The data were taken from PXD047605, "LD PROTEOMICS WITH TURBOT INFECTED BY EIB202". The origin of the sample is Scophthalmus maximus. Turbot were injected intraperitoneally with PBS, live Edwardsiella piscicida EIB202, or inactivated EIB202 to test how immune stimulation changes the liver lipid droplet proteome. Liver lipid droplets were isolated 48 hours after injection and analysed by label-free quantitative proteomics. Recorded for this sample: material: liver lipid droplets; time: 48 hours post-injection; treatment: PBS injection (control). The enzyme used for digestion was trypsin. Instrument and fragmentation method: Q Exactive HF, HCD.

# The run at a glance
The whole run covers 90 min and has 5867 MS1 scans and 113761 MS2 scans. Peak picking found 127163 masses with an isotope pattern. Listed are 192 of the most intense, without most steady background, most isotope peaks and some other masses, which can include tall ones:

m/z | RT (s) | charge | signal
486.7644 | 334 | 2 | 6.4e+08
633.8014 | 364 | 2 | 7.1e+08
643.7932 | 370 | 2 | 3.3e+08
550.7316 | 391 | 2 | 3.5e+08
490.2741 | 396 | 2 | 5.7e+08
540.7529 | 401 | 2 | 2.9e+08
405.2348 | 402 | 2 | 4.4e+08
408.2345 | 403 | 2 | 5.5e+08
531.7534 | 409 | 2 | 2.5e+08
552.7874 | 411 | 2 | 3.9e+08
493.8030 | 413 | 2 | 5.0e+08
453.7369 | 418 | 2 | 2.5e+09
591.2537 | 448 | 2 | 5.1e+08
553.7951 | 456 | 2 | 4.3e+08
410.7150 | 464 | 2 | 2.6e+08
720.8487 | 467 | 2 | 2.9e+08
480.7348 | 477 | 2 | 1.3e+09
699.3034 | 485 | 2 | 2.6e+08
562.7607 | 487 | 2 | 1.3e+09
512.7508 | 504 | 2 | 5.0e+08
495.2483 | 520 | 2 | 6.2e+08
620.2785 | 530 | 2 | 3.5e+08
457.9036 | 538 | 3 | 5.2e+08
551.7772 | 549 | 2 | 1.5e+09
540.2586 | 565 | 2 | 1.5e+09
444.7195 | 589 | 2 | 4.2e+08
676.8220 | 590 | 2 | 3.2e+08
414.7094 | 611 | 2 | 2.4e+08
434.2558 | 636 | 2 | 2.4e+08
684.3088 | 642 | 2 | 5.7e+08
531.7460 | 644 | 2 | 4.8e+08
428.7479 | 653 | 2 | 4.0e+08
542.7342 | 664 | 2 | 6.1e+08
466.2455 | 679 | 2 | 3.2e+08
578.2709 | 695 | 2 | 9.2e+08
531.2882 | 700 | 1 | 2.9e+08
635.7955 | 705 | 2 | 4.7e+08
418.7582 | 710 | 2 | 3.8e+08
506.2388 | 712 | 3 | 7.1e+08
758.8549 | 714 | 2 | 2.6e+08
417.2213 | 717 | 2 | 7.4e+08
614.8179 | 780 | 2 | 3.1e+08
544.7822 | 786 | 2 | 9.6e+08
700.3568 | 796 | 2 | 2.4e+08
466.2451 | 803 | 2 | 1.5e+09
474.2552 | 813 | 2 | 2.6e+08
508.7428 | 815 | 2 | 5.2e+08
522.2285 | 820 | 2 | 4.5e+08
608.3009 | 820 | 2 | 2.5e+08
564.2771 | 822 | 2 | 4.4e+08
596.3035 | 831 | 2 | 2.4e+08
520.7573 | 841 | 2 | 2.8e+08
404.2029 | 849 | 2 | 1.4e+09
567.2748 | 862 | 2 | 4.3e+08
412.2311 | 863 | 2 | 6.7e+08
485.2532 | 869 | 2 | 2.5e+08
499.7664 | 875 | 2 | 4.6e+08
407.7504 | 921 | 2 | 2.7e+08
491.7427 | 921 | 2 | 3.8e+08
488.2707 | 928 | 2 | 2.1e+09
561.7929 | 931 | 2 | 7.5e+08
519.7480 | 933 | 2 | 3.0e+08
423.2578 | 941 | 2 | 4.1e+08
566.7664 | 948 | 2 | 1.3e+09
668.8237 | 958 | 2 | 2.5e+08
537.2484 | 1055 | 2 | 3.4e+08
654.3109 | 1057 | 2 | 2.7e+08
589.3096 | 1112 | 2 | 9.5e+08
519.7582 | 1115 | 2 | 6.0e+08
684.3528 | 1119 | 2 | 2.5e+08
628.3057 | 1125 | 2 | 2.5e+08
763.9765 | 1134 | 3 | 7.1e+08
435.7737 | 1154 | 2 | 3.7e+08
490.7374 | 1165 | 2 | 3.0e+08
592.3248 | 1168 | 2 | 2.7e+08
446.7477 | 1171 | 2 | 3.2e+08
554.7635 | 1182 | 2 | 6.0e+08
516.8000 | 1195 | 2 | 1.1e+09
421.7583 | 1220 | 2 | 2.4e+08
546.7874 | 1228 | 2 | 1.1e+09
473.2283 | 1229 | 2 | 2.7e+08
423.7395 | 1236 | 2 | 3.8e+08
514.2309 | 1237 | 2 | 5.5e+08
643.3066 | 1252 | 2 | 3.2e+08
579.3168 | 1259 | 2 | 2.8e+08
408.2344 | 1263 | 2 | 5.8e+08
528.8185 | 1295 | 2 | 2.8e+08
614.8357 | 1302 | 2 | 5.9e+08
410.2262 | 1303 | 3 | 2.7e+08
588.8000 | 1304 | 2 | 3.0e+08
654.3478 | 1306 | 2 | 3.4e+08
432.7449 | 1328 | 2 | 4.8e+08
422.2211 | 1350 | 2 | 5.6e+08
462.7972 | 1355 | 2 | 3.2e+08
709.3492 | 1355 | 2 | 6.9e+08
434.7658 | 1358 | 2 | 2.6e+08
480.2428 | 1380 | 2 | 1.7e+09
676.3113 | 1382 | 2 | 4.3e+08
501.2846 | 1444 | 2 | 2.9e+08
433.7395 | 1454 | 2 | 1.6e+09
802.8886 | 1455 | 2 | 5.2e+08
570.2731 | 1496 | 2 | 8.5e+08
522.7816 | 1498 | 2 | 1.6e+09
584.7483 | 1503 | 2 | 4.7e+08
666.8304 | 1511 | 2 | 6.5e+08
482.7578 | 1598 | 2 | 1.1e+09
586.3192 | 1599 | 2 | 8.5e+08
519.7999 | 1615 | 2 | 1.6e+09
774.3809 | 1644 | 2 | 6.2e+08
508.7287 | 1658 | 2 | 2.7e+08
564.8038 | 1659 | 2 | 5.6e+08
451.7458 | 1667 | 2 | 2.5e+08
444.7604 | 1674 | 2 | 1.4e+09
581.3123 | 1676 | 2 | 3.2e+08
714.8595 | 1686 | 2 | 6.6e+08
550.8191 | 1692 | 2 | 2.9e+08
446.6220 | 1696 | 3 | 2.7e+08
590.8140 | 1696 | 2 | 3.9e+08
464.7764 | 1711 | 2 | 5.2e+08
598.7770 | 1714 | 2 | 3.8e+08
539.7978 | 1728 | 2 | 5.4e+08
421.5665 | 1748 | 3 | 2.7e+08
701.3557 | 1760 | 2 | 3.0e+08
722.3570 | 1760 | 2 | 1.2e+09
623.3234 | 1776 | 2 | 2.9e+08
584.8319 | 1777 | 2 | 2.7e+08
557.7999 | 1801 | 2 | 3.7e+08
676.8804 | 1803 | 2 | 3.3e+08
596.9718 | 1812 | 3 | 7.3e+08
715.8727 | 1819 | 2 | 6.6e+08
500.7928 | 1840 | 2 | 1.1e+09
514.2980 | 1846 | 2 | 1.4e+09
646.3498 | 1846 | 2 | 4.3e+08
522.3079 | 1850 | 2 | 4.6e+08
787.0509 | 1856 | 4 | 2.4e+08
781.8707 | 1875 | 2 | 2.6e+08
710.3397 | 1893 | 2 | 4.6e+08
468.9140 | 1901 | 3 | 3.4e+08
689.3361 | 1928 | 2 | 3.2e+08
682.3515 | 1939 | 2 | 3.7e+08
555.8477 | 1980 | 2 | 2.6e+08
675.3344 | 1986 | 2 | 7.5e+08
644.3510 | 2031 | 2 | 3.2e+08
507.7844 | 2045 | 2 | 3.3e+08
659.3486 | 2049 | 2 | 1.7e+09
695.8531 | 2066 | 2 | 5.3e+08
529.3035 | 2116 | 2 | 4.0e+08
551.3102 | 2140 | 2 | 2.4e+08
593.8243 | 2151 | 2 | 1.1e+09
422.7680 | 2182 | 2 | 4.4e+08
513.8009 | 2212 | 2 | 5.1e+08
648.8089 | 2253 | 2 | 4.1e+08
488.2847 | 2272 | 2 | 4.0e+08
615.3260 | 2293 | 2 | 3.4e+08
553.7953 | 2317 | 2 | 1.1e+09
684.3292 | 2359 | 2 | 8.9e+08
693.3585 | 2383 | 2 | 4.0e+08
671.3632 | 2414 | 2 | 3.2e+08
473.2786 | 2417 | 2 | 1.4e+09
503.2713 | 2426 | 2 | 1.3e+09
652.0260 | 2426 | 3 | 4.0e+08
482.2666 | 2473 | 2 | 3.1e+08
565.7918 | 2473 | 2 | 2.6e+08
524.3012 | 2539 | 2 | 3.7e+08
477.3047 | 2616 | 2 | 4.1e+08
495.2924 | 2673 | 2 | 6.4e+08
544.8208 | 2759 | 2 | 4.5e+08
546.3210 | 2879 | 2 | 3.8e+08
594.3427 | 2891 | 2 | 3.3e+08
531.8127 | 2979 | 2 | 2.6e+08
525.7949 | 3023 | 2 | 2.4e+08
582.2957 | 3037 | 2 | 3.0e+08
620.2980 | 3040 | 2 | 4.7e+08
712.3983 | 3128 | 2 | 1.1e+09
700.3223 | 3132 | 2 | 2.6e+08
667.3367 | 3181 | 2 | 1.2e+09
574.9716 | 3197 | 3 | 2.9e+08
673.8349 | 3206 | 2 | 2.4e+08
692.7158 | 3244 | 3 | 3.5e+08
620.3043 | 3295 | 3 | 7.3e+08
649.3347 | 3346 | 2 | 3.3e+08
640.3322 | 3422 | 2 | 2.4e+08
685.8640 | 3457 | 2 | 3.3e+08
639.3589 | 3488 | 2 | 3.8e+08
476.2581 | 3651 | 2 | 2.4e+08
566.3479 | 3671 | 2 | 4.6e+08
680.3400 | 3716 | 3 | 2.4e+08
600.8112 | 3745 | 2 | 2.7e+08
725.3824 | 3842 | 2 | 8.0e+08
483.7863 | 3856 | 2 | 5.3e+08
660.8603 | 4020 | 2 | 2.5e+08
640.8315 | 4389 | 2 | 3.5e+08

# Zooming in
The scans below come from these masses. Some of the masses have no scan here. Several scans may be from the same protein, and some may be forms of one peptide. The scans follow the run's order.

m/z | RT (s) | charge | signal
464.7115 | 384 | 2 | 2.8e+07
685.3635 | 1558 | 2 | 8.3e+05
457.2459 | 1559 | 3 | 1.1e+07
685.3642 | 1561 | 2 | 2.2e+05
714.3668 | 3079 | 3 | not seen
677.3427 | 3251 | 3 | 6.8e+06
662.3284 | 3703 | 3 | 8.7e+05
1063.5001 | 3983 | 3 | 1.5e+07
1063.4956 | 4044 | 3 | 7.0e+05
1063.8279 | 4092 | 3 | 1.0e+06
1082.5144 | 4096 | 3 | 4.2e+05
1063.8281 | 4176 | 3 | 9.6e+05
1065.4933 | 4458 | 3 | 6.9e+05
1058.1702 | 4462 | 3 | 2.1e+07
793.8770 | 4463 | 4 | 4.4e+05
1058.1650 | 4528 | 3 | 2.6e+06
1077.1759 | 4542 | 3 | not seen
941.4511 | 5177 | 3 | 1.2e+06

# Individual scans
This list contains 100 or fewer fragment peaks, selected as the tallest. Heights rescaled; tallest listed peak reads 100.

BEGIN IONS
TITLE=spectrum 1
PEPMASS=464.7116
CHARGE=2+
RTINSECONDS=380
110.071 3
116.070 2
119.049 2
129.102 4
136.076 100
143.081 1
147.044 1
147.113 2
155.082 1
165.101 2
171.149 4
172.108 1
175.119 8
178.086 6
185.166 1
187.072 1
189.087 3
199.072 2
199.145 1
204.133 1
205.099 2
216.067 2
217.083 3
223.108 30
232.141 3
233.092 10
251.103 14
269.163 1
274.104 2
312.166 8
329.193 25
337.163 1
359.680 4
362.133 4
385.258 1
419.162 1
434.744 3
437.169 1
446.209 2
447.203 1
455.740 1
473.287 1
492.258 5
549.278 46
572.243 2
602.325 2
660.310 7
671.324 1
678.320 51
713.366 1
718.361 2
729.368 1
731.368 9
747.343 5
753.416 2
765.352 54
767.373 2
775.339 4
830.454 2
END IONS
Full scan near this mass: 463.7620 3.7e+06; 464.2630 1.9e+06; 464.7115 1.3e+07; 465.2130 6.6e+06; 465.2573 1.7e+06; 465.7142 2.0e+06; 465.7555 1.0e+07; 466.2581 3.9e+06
Labelled peaks: 175.119: y1, 232.141: y2, 329.193: y3, 492.258: y4, 549.278: y5, 678.320: y6, 765.352: y7, 251.103: b2, 437.169: b4, 312.166: y3-NH3, 660.310: y6-H2O, 747.343: y7-H2O, 233.092: b2-H2O, 362.133: b3-H2O, 223.108: a2, 155.082: int(PG), 187.072: int(EG), 189.087: int(SE-CO), 199.072: int(SE-H2O), 217.083: int(SE), 274.104: int(SEG), 136.076: imm. Y
Candidate sequences:
1. YSEGYPGR - 99%

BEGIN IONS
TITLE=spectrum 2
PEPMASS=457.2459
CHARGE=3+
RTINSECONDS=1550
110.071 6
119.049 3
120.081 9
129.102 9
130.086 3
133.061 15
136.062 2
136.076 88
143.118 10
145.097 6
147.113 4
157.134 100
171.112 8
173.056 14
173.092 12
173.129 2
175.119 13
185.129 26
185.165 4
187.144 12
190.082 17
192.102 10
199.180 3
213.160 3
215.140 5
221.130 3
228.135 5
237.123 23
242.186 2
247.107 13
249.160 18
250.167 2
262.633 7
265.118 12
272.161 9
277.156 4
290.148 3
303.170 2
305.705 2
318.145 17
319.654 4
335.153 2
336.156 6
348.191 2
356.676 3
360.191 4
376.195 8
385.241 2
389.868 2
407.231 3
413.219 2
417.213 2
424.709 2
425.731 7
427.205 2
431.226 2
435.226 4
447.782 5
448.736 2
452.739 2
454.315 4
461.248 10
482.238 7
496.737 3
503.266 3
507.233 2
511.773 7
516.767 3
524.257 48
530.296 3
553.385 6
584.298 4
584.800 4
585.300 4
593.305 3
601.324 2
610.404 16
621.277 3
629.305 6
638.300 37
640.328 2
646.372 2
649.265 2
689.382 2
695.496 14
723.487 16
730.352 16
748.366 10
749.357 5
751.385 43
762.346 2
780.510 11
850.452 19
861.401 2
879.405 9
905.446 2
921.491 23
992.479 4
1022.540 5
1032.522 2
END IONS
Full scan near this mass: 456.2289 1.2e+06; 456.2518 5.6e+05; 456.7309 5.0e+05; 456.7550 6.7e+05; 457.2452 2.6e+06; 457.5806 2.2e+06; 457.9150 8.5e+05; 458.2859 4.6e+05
Labelled peaks: 175.119: y1, 290.148: y2, 427.205: y3, 524.257: y4, 262.633: y4²⁺, 638.300: y5, 319.654: y5²⁺, 751.385: y6, 376.195: y6²⁺, 850.452: y7, 425.731: y7²⁺, 921.491: y8, 461.248: y8²⁺, 1022.540: y9, 511.773: y9²⁺, 593.305: y10²⁺, 185.129: b2, 348.191: b3, 507.233: y4-NH3, 621.277: y5-NH3, 417.213: y7-NH3²⁺, 452.739: y8-NH3²⁺, 584.298: y10-H2O²⁺, 431.226: b4-H2O, 157.134: a2, 143.118: int(AV-CO), 145.097: int(TA-CO), 171.112: int(AV), 173.092: int(TA), 185.165: int(VL-CO), 213.160: int(VL), 228.135: int(LN), 237.123: int(YT-CO), 247.107: int(YT-H2O), 249.160: int(IY-CO), 265.118: int(YT), 272.161: int(TAV), 277.156: int(IY), 318.145: int(YTA-H2O), 336.156: int(YTA), 435.226: int(YTAV), 110.071: imm. H, 136.076: imm. Y, 584.800: y10-H2O²⁺ 13C, 585.300: y10-H2O²⁺ 13C2
Candidate sequences:
1. AIYTAVLNPHDR - 99%

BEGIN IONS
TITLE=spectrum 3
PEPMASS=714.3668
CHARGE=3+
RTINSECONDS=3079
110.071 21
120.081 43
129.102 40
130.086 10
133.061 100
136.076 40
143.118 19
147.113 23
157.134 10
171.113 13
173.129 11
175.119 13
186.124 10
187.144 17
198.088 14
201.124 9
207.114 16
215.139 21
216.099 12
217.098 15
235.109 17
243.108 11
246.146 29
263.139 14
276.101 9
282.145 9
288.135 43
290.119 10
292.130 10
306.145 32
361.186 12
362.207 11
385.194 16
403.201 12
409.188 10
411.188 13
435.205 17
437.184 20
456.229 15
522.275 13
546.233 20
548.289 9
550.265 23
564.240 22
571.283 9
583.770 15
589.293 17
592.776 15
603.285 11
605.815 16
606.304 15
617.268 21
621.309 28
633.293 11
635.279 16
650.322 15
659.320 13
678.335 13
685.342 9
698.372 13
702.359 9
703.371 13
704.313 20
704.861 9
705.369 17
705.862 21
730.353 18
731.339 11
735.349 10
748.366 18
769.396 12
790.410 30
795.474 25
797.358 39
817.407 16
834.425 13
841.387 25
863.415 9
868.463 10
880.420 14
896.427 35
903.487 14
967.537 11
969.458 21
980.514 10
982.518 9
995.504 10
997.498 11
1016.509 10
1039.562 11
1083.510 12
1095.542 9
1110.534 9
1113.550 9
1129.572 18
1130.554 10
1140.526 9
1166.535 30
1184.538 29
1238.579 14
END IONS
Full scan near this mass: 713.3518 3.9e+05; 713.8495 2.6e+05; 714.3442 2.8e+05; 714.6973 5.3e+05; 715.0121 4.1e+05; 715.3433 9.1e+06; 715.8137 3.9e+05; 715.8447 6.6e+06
Labelled peaks: 147.113: y1, 435.205: y3, 548.289: y4, 790.410: y6, 903.487: y7, 797.358: b7, 896.427: b8, 995.504: b9, 1110.534: b10, 1238.579: b11, 129.102: y1-H2O, 130.086: y1-NH3, 1129.572: y9-NH3, 136.076: imm. Y
Candidate sequences:
1. RYYGGAEVVDQIELLC[+57.0215]QK - 85%
2. another sequence or form - 15%

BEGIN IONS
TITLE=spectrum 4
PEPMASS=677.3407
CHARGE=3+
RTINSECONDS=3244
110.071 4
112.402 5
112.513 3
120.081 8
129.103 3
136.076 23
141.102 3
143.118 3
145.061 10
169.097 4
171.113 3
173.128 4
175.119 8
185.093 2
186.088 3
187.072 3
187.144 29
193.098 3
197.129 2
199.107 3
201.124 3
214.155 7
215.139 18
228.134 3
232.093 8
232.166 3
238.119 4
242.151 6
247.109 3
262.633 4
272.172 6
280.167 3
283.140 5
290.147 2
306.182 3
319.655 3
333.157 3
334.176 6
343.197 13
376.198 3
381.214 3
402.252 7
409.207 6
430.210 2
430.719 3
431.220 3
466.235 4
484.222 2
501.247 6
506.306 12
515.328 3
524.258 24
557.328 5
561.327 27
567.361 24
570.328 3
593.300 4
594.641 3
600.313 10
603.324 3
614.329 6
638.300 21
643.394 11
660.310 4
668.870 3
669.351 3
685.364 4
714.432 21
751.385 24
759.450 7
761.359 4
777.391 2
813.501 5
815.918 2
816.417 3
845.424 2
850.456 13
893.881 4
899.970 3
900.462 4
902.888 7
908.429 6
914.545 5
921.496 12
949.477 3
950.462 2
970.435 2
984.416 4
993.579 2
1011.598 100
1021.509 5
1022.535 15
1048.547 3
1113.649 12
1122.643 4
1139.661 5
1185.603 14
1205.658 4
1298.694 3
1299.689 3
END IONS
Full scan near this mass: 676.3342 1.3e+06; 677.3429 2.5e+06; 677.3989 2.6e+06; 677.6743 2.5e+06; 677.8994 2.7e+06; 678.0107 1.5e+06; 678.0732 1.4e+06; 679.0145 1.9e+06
Compared with scan 2, this peptide measures about 660.28 Da heavier. Recurring here: that scan's y5, y5²⁺, y6, y6²⁺, y7, y8, y9 and y10²⁺. Moved by the same mass: scan 2's b2 to 845.424 (b9 here).
Labelled peaks: 175.119: y1, 290.147: y2, 524.258: y4, 262.633: y4²⁺, 638.300: y5, 319.655: y5²⁺, 751.385: y6, 376.198: y6²⁺, 850.456: y7, 921.496: y8, 1022.535: y9, 1185.603: y10, 593.300: y10²⁺, 1298.694: y11, 685.364: y12²⁺, 815.918: y14²⁺, 899.970: y16²⁺, 600.313: y16³⁺, 145.061: b2, 232.093: b3, 845.424: b9, 283.140: int(PAN), 333.157: int(ANF), 430.210: int(PANF), 501.247: int(PANFA), 614.329: int(PANFAI), 110.071: imm. H, 120.081: imm. F, 136.076: imm. Y, 816.417: y14²⁺ 13C, 1299.689: y11 13C
Candidate sequences:
1. SGSPANFAIYTAVLNPHDR - 99%

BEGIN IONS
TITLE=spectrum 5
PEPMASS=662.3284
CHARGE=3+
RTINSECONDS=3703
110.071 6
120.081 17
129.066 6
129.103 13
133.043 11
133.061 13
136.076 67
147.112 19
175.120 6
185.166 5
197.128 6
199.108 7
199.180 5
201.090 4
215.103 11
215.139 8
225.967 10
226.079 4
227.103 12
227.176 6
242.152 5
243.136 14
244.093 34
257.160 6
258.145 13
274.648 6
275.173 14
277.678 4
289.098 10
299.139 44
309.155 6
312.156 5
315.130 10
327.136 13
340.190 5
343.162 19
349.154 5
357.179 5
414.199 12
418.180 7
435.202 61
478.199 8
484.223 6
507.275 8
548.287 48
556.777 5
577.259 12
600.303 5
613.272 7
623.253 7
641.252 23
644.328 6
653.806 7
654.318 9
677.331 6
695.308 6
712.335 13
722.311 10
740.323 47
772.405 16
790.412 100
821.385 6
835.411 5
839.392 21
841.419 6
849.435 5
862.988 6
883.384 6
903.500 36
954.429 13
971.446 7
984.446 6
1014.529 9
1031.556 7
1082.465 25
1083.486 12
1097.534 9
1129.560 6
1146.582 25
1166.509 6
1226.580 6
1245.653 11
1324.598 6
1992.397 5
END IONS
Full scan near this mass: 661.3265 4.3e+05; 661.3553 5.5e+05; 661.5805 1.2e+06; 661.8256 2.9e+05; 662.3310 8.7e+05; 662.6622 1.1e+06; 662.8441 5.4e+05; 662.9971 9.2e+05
Against scan 3, this peptide measures about 156.12 Da lighter. The peaks in common include scan 3's y1, y3, y4, y6 and y7. Shifted by that mass: scan 3's b7 to 641.252 (b6 here), b8 to 740.323 (b7 here), b9 to 839.392 (b8 here), b10 to 954.429 (b9 here), b11 to 1082.465 (b10 here).
Labelled peaks: 147.112: y1, 275.173: y2, 435.202: y3, 548.287: y4, 274.648: y4²⁺, 790.412: y6, 903.500: y7, 1031.556: y8, 1146.582: y9, 1245.653: y10, 327.136: b2, 641.252: b6, 740.323: b7, 839.392: b8, 954.429: b9, 1082.465: b10, 1324.598: b12, 129.103: y1-H2O, 257.160: y2-H2O, 258.145: y2-NH3, 418.180: y3-NH3, 772.405: y6-H2O, 1014.529: y8-NH3, 507.275: y8-H2O²⁺, 1129.560: y9-NH3, 623.253: b6-H2O, 722.311: b7-H2O, 821.385: b8-H2O, 299.139: a2, 712.335: a7, 129.066: int(GA), 199.180: int(LL-CO), 215.103: int(VD), 215.139: int(IE-CO), 227.176: int(LL), 242.152: int(QI), 243.136: int(IE), 244.093: int(DQ), 289.098: int(C[+57.0215]Q), 315.130: int(GGAE), 343.162: int(VDQ), 357.179: int(DQI), 133.043: imm. C(cam), 136.076: imm. Y
Candidate sequences:
1. YYGGAEVVDQIELLC[+57.0215]QK - 99%

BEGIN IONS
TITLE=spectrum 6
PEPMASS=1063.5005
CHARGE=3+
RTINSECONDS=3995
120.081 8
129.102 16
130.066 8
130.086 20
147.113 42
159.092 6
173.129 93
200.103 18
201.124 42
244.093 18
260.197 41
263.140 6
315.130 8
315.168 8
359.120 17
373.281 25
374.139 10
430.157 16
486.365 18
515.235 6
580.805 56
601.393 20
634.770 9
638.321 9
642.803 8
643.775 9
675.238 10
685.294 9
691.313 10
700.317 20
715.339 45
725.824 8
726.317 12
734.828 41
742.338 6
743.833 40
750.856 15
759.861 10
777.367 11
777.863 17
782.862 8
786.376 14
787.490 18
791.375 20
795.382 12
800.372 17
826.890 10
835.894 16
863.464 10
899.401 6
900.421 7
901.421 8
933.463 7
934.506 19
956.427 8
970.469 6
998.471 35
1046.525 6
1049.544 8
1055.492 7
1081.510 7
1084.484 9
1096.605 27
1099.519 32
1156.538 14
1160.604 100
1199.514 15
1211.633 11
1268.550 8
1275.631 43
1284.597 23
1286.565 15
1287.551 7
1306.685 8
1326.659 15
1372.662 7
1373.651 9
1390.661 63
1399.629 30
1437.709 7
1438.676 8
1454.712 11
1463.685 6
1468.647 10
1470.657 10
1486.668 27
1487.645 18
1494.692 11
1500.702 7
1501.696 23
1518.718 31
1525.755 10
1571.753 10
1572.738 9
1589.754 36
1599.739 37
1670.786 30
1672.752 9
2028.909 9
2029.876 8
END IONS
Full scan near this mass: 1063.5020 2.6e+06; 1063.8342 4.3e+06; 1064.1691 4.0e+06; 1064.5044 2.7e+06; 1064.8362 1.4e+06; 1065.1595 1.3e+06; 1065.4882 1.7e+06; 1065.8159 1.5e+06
Labelled peaks: 147.113: y1, 260.197: y2, 373.281: y3, 486.365: y4, 601.393: y5, 934.506: y7, 1160.604: y9, 580.805: y9²⁺, 1275.631: y10, 638.321: y10²⁺, 1390.661: y11, 1518.718: y12, 759.861: y12²⁺, 1589.754: y13, 795.382: y13²⁺, 1494.692: y25²⁺, 201.124: b2, 315.168: b3, 715.339: b6, 998.471: b8, 1099.519: b9, 1156.538: b10, 1284.597: b11, 642.803: b11²⁺, 1399.629: b12, 700.317: b12²⁺, 1486.668: b13, 743.833: b13²⁺, 1599.739: b14, 800.372: b14²⁺, 1670.786: b15, 835.894: b15²⁺, 2028.909: b18, 129.102: y1-H2O, 130.086: y1-NH3, 1046.525: y8-NH3, 1096.605: y9-CH4SO, 1211.633: y10-CH4SO, 1326.659: y11-CH4SO, 1454.712: y12-CH4SO, 1500.702: y12-H2O, 1501.696: y12-NH3, 750.856: y12-H2O²⁺, 1525.755: y13-CH4SO, 1571.753: y13-H2O, 1572.738: y13-NH3, 786.376: y13-H2O²⁺, 1081.510: b9-H2O, 691.313: b12-H2O²⁺, 1468.647: b13-H2O, 734.828: b13-H2O²⁺, 791.375: b14-H2O²⁺, 826.890: b15-H2O²⁺, 173.129: a2, 970.469: a8, 200.103: int(AQ), 244.093: int(NE), 315.130: int(AQD), 359.120: int(NED), 374.139: int(PEM[+15.9949]), 430.157: int(AQDD), 685.294: int(PWTGQD), 159.092: imm. W
Candidate sequences:
1. TVNEDRPWTGQDSLAQDDPEM[+15.9949]WDLLLK - 99%

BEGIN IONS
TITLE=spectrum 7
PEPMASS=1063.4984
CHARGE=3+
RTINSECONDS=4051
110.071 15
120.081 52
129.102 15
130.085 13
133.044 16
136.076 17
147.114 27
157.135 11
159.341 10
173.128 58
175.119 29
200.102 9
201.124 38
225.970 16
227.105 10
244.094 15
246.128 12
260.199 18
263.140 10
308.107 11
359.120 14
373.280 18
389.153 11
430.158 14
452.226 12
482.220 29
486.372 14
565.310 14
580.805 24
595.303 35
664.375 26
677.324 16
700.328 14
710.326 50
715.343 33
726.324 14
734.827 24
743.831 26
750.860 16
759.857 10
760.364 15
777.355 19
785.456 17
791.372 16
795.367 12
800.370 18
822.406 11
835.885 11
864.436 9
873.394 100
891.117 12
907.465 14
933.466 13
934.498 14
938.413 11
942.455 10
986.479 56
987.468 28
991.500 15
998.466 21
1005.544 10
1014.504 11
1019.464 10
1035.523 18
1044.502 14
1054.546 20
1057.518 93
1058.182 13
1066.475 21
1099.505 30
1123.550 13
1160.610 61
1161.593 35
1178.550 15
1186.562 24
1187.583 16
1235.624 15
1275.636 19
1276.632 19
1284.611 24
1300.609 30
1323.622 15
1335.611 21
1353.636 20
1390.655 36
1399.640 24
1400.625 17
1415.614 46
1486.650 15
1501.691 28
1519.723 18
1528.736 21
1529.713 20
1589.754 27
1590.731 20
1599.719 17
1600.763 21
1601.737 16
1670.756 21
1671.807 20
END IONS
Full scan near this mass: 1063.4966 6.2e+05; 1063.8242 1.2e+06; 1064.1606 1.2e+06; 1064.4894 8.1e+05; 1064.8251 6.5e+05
The same precursor as scan 6. The peaks in common include scan 6's y7, y9, y9²⁺, y10, y11, y12²⁺, y13 and y13²⁺.
Labelled peaks: 147.114: y1, 260.199: y2, 373.280: y3, 486.372: y4, 934.498: y7, 1160.610: y9, 580.805: y9²⁺, 1275.636: y10, 1390.655: y11, 759.857: y12²⁺, 1589.754: y13, 795.367: y13²⁺, 201.124: b2, 715.343: b6, 998.466: b8, 1099.505: b9, 1284.611: b11, 1399.640: b12, 700.328: b12²⁺, 1486.650: b13, 743.831: b13²⁺, 1599.719: b14, 800.370: b14²⁺, 1670.756: b15, 835.885: b15²⁺, 129.102: y1-H2O, 130.085: y1-NH3, 1501.691: y12-NH3, 750.860: y12-H2O²⁺, 734.827: b13-H2O²⁺, 791.372: b14-H2O²⁺, 173.128: a2, 359.120: int(NED), 430.158: int(AQDD), 760.364: y12²⁺ 13C, 1276.632: y10 13C
Candidate sequences:
1. TVNEDRPWTGQDSLAQDDPEM[+15.9949]WDLLLK - 99%

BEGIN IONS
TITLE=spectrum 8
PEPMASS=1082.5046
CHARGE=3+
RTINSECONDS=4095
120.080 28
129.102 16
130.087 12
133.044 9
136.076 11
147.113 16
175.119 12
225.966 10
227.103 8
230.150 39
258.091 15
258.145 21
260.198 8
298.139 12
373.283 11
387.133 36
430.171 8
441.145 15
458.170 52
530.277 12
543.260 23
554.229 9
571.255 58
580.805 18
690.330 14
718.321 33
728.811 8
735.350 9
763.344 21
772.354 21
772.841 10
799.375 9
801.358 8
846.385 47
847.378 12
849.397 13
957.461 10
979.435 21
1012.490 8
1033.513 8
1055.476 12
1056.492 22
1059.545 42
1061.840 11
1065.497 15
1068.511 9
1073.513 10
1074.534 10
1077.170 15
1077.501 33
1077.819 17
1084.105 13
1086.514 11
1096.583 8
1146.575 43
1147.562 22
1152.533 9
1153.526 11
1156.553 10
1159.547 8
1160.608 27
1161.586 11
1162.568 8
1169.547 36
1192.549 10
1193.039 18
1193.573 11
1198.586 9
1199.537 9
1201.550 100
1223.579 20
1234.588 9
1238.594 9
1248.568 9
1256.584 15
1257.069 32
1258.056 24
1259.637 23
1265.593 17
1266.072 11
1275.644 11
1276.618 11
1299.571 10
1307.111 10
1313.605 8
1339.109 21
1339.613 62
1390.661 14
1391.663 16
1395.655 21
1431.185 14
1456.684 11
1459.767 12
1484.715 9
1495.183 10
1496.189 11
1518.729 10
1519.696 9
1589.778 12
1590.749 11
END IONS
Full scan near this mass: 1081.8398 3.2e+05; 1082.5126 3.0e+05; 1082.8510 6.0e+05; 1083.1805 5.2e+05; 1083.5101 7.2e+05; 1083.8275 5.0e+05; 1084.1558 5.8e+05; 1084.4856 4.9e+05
Labelled peaks: 147.113: y1, 260.198: y2, 373.283: y3, 1160.608: y9, 580.805: y9²⁺, 1275.644: y10, 1390.661: y11, 1518.729: y12, 1589.778: y13, 258.145: b2, 772.354: b6, 1055.476: b8, 1156.553: b9, 129.102: y1-H2O, 130.087: y1-NH3, 1307.111: y22-NH3²⁺, 763.344: b13-H2O²⁺, 230.150: a2, 1391.663: y11 13C
Candidate sequences:
1. [+57.0215]-TVNEDRPWTGQDSLAQDDPEM[+15.9949]WDLLLK - 35%
2. another sequence or form - 65%

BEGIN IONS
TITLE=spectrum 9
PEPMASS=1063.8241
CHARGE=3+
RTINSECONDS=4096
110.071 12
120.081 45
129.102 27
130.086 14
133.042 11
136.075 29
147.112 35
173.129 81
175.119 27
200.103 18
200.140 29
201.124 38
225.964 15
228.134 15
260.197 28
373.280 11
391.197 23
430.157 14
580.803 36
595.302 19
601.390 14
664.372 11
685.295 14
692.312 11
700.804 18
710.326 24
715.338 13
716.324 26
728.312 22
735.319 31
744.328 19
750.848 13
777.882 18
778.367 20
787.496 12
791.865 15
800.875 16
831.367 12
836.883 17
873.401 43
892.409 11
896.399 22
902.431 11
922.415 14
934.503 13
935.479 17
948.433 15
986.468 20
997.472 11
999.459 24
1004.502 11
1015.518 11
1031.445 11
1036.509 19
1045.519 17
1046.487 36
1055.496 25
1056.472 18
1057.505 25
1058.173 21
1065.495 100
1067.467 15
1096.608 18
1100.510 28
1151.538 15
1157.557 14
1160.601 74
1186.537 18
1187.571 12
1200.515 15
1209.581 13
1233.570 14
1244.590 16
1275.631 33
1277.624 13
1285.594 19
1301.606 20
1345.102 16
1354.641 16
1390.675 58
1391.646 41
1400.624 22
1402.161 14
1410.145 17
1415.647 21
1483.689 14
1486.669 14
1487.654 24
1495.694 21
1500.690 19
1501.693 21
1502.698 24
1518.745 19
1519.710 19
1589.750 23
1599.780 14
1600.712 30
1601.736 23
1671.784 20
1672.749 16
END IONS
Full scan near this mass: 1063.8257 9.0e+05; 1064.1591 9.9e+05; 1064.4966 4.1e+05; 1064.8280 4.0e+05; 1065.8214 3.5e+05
Relative to scan 6, the neutral mass is about 0.97 Da heavier. Recurring here: that scan's y3, y5, y7, y9, y9²⁺, y10, y11 and y13. Shifted by that mass: scan 6's b6 to 716.324, b8 to 999.459, b9 to 1100.510, b11 to 1285.594, b12 to 1400.624.
Labelled peaks: 147.112: y1, 260.197: y2, 373.280: y3, 601.390: y5, 934.503: y7, 1160.601: y9, 580.803: y9²⁺, 1275.631: y10, 1390.675: y11, 1589.750: y13, 201.124: b2, 716.324: b6, 999.459: b8, 1100.510: b9, 1285.594: b11, 1400.624: b12, 700.804: b12²⁺, 1487.654: b13, 744.328: b13²⁺, 1600.712: b14, 800.875: b14²⁺, 1671.784: b15, 129.102: y1-H2O, 130.086: y1-NH3, 1045.519: y8-H2O, 1096.608: y9-CH4SO, 1500.690: y12-H2O, 1501.693: y12-NH3, 750.848: y12-H2O²⁺, 1486.669: y25-NH3²⁺, 735.319: b13-H2O²⁺, 791.865: b14-H2O²⁺, 173.129: a2, 1058.173: prec-NH3³⁺, 430.157: int(AQDD), 685.295: int(PWTGQD), 1502.698: y12-NH3 13C
Candidate sequences:
1. TVN[+0.9840]EDRPWTGQDSLAQDDPEM[+15.9949]WDLLLK - 85%
2. another sequence or form - 15%

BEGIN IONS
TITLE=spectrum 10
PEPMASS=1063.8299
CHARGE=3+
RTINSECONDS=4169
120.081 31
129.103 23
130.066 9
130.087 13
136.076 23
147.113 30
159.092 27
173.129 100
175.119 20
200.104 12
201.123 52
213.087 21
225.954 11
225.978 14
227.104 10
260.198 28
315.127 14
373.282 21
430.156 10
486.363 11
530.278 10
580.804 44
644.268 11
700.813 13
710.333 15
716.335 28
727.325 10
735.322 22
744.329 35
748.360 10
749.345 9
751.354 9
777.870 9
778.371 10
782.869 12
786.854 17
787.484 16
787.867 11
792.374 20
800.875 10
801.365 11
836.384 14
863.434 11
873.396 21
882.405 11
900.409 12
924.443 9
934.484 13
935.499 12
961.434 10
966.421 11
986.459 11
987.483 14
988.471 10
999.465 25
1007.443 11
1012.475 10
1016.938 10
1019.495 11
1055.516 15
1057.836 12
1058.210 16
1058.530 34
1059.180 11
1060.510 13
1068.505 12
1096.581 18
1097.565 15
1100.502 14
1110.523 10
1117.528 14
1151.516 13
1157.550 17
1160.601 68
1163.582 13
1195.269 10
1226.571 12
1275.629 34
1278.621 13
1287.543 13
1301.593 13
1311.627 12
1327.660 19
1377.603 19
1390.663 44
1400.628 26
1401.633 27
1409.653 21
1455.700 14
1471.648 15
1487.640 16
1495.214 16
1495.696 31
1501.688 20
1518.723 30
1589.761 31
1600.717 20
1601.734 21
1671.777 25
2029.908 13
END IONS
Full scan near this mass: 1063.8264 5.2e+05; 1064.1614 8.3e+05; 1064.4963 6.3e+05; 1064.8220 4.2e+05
Same precursor as scan 9. The peaks in common include scan 9's y1, y2, y3, y9, y9²⁺, y10, y11 and y13.
Labelled peaks: 147.113: y1, 260.198: y2, 373.282: y3, 486.363: y4, 787.484: y6, 1160.601: y9, 580.804: y9²⁺, 1275.629: y10, 1390.663: y11, 1518.723: y12, 1589.761: y13, 201.123: b2, 716.335: b6, 999.465: b8, 1100.502: b9, 1400.628: b12, 700.813: b12²⁺, 1487.640: b13, 744.329: b13²⁺, 1600.717: b14, 800.875: b14²⁺, 1671.777: b15, 836.384: b15²⁺, 900.409: b16²⁺, 2029.908: b18, 129.103: y1-H2O, 130.087: y1-NH3, 1501.688: y12-NH3, 751.354: y12-NH3²⁺, 786.854: y13-NH3²⁺, 735.322: b13-H2O²⁺, 173.129: a2, 1057.836: prec-H2O³⁺, 200.104: int(AQ), 213.087: int(DP), 227.104: int(PE), 430.156: int(AQDD), 159.092: imm. W, 1401.633: b12 13C, 1601.734: b14 13C
Candidate sequences:
1. TVN[+0.9840]EDRPWTGQDSLAQDDPEM[+15.9949]WDLLLK - 90%

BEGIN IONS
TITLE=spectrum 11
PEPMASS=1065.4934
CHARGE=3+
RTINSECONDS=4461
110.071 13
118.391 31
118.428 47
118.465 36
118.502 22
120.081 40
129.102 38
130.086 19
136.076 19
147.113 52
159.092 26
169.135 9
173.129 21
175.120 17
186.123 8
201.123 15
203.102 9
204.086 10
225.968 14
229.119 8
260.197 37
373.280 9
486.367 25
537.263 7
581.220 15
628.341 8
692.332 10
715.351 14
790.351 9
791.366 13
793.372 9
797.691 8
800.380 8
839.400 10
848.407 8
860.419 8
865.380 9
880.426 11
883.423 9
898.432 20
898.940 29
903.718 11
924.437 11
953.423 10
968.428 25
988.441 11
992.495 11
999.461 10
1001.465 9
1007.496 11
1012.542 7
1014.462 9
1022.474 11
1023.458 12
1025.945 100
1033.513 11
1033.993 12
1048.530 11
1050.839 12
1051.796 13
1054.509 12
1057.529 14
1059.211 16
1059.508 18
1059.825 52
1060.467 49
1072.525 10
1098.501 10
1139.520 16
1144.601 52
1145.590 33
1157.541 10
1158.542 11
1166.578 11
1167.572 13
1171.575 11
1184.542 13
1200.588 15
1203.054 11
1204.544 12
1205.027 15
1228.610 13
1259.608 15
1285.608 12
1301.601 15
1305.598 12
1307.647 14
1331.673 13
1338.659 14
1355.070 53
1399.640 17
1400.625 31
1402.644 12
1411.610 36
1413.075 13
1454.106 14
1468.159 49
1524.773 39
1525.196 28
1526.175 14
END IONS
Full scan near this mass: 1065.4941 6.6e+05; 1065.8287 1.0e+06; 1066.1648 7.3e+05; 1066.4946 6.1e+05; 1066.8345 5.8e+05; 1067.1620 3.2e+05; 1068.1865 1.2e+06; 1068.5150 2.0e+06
Labelled peaks: 147.113: y1, 260.197: y2, 373.280: y3, 486.367: y4, 1144.601: y9, 898.432: y15²⁺, 201.123: b2, 715.351: b6, 1399.640: b12, 800.380: b14²⁺, 968.428: b17²⁺, 1025.945: b18²⁺, 1355.070: b23²⁺, 1411.610: b24²⁺, 1468.159: b25²⁺, 129.102: y1-H2O, 130.086: y1-NH3, 1139.520: b10-NH3, 791.366: b14-H2O²⁺, 173.129: a2, 1059.508: prec-H2O³⁺, 1059.825: prec-NH3³⁺, 159.092: imm. W, 898.940: y15²⁺ 13C
Candidate sequences:
1. TVNEDRPWTGQDSLAQDDPEMWDLLLK with a sodium ion in place of a proton (+21.982 Da) (unlocalised) - 40%
2. another sequence or form - 60%

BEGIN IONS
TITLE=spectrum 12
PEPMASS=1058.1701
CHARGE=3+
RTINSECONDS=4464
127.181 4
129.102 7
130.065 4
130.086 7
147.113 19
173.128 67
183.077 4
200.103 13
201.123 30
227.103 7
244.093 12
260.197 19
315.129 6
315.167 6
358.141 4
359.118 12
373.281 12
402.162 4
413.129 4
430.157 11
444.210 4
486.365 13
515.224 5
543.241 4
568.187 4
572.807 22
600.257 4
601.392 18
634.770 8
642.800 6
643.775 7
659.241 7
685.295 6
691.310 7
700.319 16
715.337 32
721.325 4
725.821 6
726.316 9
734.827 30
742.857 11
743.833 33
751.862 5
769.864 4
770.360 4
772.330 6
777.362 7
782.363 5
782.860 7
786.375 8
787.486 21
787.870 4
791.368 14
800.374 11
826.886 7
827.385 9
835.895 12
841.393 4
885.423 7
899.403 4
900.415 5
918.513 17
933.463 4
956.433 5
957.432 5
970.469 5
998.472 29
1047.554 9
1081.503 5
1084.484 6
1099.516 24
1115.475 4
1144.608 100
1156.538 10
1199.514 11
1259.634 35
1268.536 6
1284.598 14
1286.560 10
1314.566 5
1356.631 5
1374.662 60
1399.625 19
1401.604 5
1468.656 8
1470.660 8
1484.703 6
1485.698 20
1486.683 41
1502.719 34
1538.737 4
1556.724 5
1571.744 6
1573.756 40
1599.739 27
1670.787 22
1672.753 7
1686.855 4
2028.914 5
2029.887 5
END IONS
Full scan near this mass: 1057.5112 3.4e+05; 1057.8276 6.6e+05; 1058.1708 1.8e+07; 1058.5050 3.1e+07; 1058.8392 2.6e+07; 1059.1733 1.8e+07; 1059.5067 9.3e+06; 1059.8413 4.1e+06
Compared with scan 7, this peptide measures about 15.98 Da lighter. The peaks in common include that scan's b14, b14²⁺, b15, b15²⁺, y1, y2, y3 and y4. Moved by the same mass, divided by the ion's charge: scan 7's y7 to 918.513, y9 to 1144.608, y9²⁺ to 572.807, y10 to 1259.634, y11 to 1374.662.
Labelled peaks: 147.113: y1, 260.197: y2, 373.281: y3, 486.365: y4, 601.392: y5, 918.513: y7, 1047.554: y8, 1144.608: y9, 572.807: y9²⁺, 1259.634: y10, 1374.662: y11, 1502.719: y12, 751.862: y12²⁺, 1573.756: y13, 1686.855: y14, 201.123: b2, 315.167: b3, 444.210: b4, 715.337: b6, 998.472: b8, 1099.516: b9, 1156.538: b10, 1284.598: b11, 642.800: b11²⁺, 1399.625: b12, 700.319: b12²⁺, 743.833: b13²⁺, 1599.739: b14, 800.374: b14²⁺, 1670.787: b15, 835.895: b15²⁺, 957.432: b17²⁺, 1286.560: b22²⁺, 129.102: y1-H2O, 130.086: y1-NH3, 1484.703: y12-H2O, 1485.698: y12-NH3, 742.857: y12-H2O²⁺, 1556.724: y13-NH3, 1081.503: b9-H2O, 691.310: b12-H2O²⁺, 1468.656: b13-H2O, 734.827: b13-H2O²⁺, 791.368: b14-H2O²⁺, 826.886: b15-H2O²⁺, 827.385: b15-NH3²⁺, 173.128: a2, 970.469: a8, 1571.744: a14, 200.103: int(AQ), 227.103: int(PE), 244.093: int(NE), 315.129: int(AQD), 358.141: int(PEM), 359.118: int(NED), 402.162: int(TGQD), 430.157: int(AQDD), 515.224: int(NEDR), 685.295: int(PWTGQD), 772.330: int(PEMWDL)
Candidate sequences:
1. TVNEDRPWTGQDSLAQDDPEMWDLLLK - 99%

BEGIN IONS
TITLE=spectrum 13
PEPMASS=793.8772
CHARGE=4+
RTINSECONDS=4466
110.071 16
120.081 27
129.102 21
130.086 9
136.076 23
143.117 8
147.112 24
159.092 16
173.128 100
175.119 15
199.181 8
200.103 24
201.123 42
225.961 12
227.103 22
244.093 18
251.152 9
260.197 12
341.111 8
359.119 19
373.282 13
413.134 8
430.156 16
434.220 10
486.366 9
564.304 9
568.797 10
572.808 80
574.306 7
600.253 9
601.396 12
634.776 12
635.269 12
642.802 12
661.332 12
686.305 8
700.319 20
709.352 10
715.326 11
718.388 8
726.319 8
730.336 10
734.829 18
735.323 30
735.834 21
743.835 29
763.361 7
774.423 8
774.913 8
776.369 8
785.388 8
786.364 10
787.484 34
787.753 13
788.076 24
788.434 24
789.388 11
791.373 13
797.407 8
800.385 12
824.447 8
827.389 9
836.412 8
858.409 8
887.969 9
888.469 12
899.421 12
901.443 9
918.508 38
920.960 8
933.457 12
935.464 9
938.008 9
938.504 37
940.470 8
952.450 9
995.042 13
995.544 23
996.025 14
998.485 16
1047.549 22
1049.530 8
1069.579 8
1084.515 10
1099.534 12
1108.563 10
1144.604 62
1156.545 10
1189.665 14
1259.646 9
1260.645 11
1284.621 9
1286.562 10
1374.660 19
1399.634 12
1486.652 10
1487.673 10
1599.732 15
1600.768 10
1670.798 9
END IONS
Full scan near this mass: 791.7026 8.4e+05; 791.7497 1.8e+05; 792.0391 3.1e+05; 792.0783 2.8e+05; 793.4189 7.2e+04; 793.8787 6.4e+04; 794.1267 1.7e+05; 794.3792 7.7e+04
Same neutral mass as scan 12, at another charge and at about the same time. The peaks in common include that scan's y4, y5, y7, y8, y9, y9²⁺, y10 and y11.
Labelled peaks: 147.112: y1, 260.197: y2, 373.282: y3, 486.366: y4, 601.396: y5, 787.484: y6, 918.508: y7, 1047.549: y8, 1144.604: y9, 572.808: y9²⁺, 1259.646: y10, 1374.660: y11, 201.123: b2, 715.326: b6, 998.485: b8, 1099.534: b9, 1156.545: b10, 1284.621: b11, 642.802: b11²⁺, 1399.634: b12, 700.319: b12²⁺, 1486.652: b13, 743.835: b13²⁺, 1599.732: b14, 800.385: b14²⁺, 1670.798: b15, 1286.562: b22²⁺, 129.102: y1-H2O, 130.086: y1-NH3, 564.304: y9-NH3²⁺, 734.829: b13-H2O²⁺, 735.323: b13-NH3²⁺, 791.373: b14-H2O²⁺, 827.389: b15-NH3²⁺, 173.128: a2, 789.388: prec-H2O⁴⁺, 200.103: int(AQ), 227.103: int(PE), 244.093: int(NE), 341.111: int(NED-H2O), 359.119: int(NED), 430.156: int(AQDD), 159.092: imm. W, 1260.645: y10 13C
Candidate sequences:
1. TVNEDRPWTGQDSLAQDDPEMWDLLLK - 99%

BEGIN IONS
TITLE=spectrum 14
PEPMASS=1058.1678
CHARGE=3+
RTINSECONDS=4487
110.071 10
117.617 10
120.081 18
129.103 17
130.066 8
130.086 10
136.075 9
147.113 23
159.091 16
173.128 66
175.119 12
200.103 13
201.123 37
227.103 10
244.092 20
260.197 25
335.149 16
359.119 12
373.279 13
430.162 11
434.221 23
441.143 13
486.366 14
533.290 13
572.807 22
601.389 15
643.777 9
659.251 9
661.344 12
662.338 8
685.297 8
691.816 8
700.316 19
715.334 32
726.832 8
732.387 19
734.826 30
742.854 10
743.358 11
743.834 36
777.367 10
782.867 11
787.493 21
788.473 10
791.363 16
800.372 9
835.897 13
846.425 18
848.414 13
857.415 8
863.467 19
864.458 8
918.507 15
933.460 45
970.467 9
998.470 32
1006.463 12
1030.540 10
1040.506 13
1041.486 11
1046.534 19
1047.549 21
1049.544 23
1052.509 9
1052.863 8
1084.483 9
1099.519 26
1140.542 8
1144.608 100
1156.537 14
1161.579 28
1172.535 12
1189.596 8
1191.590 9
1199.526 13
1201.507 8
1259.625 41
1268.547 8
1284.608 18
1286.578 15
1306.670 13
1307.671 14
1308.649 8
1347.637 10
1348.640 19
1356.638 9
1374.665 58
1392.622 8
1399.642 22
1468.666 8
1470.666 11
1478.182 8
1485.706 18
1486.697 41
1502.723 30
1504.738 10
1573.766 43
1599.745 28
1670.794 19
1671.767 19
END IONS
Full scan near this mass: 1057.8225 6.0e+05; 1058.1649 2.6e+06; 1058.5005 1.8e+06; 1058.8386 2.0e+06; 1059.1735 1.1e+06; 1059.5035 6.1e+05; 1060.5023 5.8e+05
Same neutral mass as scan 13, at another charge and at about the same time. Recurring here: that scan's y4, y5, y7, y8, y9, y9²⁺, y10 and y11.
Labelled peaks: 147.113: y1, 260.197: y2, 373.279: y3, 486.366: y4, 601.389: y5, 918.507: y7, 1047.549: y8, 1144.608: y9, 572.807: y9²⁺, 1259.625: y10, 1374.665: y11, 1502.723: y12, 1573.766: y13, 1486.697: y25²⁺, 201.123: b2, 715.334: b6, 998.470: b8, 1099.519: b9, 1156.537: b10, 1284.608: b11, 1399.642: b12, 700.316: b12²⁺, 743.834: b13²⁺, 1599.745: b14, 800.372: b14²⁺, 1670.794: b15, 835.897: b15²⁺, 1286.578: b22²⁺, 129.103: y1-H2O, 130.086: y1-NH3, 1030.540: y8-NH3, 1356.638: y11-H2O, 1485.706: y12-NH3, 742.854: y12-H2O²⁺, 743.358: y12-NH3²⁺, 1172.535: y20-NH3²⁺, 1478.182: y25-NH3²⁺, 691.816: b12-NH3²⁺, 1468.666: b13-H2O, 734.826: b13-H2O²⁺, 791.363: b14-H2O²⁺, 173.128: a2, 1052.509: prec-NH3³⁺, 200.103: int(AQ), 227.103: int(PE), 244.092: int(NE), 359.119: int(NED), 659.251: int(PEMWD), 685.297: int(PWTGQD), 159.091: imm. W
Candidate sequences:
1. TVNEDRPWTGQDSLAQDDPEMWDLLLK - 99%

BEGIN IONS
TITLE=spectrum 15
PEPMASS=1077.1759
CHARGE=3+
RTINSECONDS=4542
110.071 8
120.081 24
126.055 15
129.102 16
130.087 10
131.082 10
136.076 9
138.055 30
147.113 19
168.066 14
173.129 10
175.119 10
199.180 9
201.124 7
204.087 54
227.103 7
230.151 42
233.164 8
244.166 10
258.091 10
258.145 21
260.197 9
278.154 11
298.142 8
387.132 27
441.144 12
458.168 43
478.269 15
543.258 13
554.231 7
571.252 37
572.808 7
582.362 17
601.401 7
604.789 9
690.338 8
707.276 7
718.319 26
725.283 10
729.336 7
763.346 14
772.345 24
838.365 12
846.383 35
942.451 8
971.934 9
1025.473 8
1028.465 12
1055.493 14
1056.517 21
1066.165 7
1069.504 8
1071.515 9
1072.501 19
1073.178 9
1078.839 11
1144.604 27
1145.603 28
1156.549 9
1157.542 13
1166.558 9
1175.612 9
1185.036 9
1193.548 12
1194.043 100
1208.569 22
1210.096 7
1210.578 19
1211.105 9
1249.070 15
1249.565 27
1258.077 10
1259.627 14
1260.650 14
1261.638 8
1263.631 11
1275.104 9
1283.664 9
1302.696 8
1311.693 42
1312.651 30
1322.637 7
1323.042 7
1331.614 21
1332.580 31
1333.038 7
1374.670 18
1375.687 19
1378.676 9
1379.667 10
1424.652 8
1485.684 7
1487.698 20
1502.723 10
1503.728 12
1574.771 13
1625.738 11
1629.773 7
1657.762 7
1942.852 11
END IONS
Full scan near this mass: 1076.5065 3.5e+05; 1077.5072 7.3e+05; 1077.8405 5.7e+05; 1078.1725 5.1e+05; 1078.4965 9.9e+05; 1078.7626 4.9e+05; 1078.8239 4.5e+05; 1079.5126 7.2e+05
Labelled peaks: none made
Candidate sequences: unknown

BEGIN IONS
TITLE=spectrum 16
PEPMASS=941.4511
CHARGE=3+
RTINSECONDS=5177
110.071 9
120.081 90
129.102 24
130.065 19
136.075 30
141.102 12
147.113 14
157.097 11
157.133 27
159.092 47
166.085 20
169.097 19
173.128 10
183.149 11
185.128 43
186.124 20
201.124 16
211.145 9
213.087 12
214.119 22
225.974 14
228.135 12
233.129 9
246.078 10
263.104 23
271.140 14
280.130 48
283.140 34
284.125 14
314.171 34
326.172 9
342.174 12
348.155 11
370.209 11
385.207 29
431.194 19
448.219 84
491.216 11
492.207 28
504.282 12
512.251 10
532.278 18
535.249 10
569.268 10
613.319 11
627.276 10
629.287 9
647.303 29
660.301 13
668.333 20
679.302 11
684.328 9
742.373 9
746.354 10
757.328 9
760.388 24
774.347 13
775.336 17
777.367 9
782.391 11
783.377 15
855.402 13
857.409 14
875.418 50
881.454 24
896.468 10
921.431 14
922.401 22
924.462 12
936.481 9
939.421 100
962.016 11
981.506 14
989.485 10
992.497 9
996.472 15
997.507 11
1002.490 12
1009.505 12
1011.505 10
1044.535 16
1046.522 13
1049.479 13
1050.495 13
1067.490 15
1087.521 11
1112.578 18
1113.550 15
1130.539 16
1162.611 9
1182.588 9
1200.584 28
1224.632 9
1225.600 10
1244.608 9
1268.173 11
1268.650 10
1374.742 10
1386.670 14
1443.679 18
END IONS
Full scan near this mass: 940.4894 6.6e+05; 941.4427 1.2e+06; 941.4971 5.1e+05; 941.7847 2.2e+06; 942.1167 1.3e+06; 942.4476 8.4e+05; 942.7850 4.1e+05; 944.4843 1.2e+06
Labelled peaks: 166.085: y1, 280.130: y2, 448.219: y4, 535.249: y5, 679.302: y7, 939.421: y9, 1067.490: y10, 185.128: b2, 314.171: b3, 385.207: b4, 532.278: b5, 647.303: b6, 760.388: b7, 875.418: b8, 1200.584: b11, 1386.670: b12, 1443.679: b13, 263.104: y2-NH3, 431.194: y4-NH3, 922.401: y9-NH3, 1049.479: y10-H2O, 629.287: b6-H2O, 742.373: b7-H2O, 857.409: b8-H2O, 157.133: a2, 504.282: a5, 129.102: int(GV-CO), 141.102: int(PA-CO), 157.097: int(GV), 169.097: int(PA), 186.124: int(VN-CO), 213.087: int(DP), 214.119: int(VN), 228.135: int(VQ), 271.140: int(GVN), 283.140: int(PAN), 326.172: int(LDP), 348.155: int(EAF), 370.209: int(GVNV), 491.216: int(FDLD), 492.207: int(PYSGS), 512.251: int(PDLW), 569.268: int(PDLWG), 120.081: imm. F, 136.075: imm. Y, 159.092: imm. W
Candidate sequences:
1. ALEAFDLDPDLWGVNVQPYSGSPANF - 99%

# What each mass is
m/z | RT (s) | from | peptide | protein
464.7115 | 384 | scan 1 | YSEGYPGR | Serine hydroxymethyltransferase (A0A6A4SH83)
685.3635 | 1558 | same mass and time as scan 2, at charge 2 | AIYTAVLNPHDR | Serine hydroxymethyltransferase (A0A6A4SH83)
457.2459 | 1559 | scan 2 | AIYTAVLNPHDR | Serine hydroxymethyltransferase (A0A6A4SH83)
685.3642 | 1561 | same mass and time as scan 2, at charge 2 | AIYTAVLNPHDR | Serine hydroxymethyltransferase (A0A6A4SH83)
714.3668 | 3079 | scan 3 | RYYGGAEVVDQIELLC[+57.0215]QK | Serine hydroxymethyltransferase (A0A6A4SH83)
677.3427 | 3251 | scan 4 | SGSPANFAIYTAVLNPHDR | Serine hydroxymethyltransferase (A0A6A4SH83)
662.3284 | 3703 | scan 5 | YYGGAEVVDQIELLC[+57.0215]QK | Serine hydroxymethyltransferase (A0A6A4SH83)
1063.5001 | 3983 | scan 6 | TVNEDRPWTGQDSLAQDDPEM[+15.9949]WDLLLK | Serine hydroxymethyltransferase (A0A6A4SH83)
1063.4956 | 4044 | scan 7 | TVNEDRPWTGQDSLAQDDPEM[+15.9949]WDLLLK | Serine hydroxymethyltransferase (A0A6A4SH83)
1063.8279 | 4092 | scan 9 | TVN[+0.9840]EDRPWTGQDSLAQDDPEM[+15.9949]WDLLLK | Serine hydroxymethyltransferase (A0A6A4SH83)
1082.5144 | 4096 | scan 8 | [+57.0215]-TVNEDRPWTGQDSLAQDDPEM[+15.9949]WDLLLK (only a guess) | Serine hydroxymethyltransferase (A0A6A4SH83), if the peptide is right
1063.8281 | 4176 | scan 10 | TVN[+0.9840]EDRPWTGQDSLAQDDPEM[+15.9949]WDLLLK | Serine hydroxymethyltransferase (A0A6A4SH83)
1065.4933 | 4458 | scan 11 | TVNEDRPWTGQDSLAQDDPEMWDLLLK with a sodium ion in place of a proton (+21.982 Da) (unlocalised) (only a guess) | Serine hydroxymethyltransferase (A0A6A4SH83), if the peptide is right
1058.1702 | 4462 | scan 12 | TVNEDRPWTGQDSLAQDDPEMWDLLLK | Serine hydroxymethyltransferase (A0A6A4SH83)
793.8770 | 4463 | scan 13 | TVNEDRPWTGQDSLAQDDPEMWDLLLK | Serine hydroxymethyltransferase (A0A6A4SH83)
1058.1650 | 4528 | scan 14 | TVNEDRPWTGQDSLAQDDPEMWDLLLK | Serine hydroxymethyltransferase (A0A6A4SH83)
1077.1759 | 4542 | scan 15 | unlabelled | -
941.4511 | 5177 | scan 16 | ALEAFDLDPDLWGVNVQPYSGSPANF | Serine hydroxymethyltransferase (A0A6A4SH83)

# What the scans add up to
- Scans 1, 2, 3, 4, 5, 6, 7, 9, 10, 12, 13, 14 and 16: 7 peptides of Serine hydroxymethyltransferase (F2P81_012274, A0A6A4SH83). These scans cover residues 486-512, 546-571 and 573-610 of its 953 residues. Scans 8 and 11 may belong here too.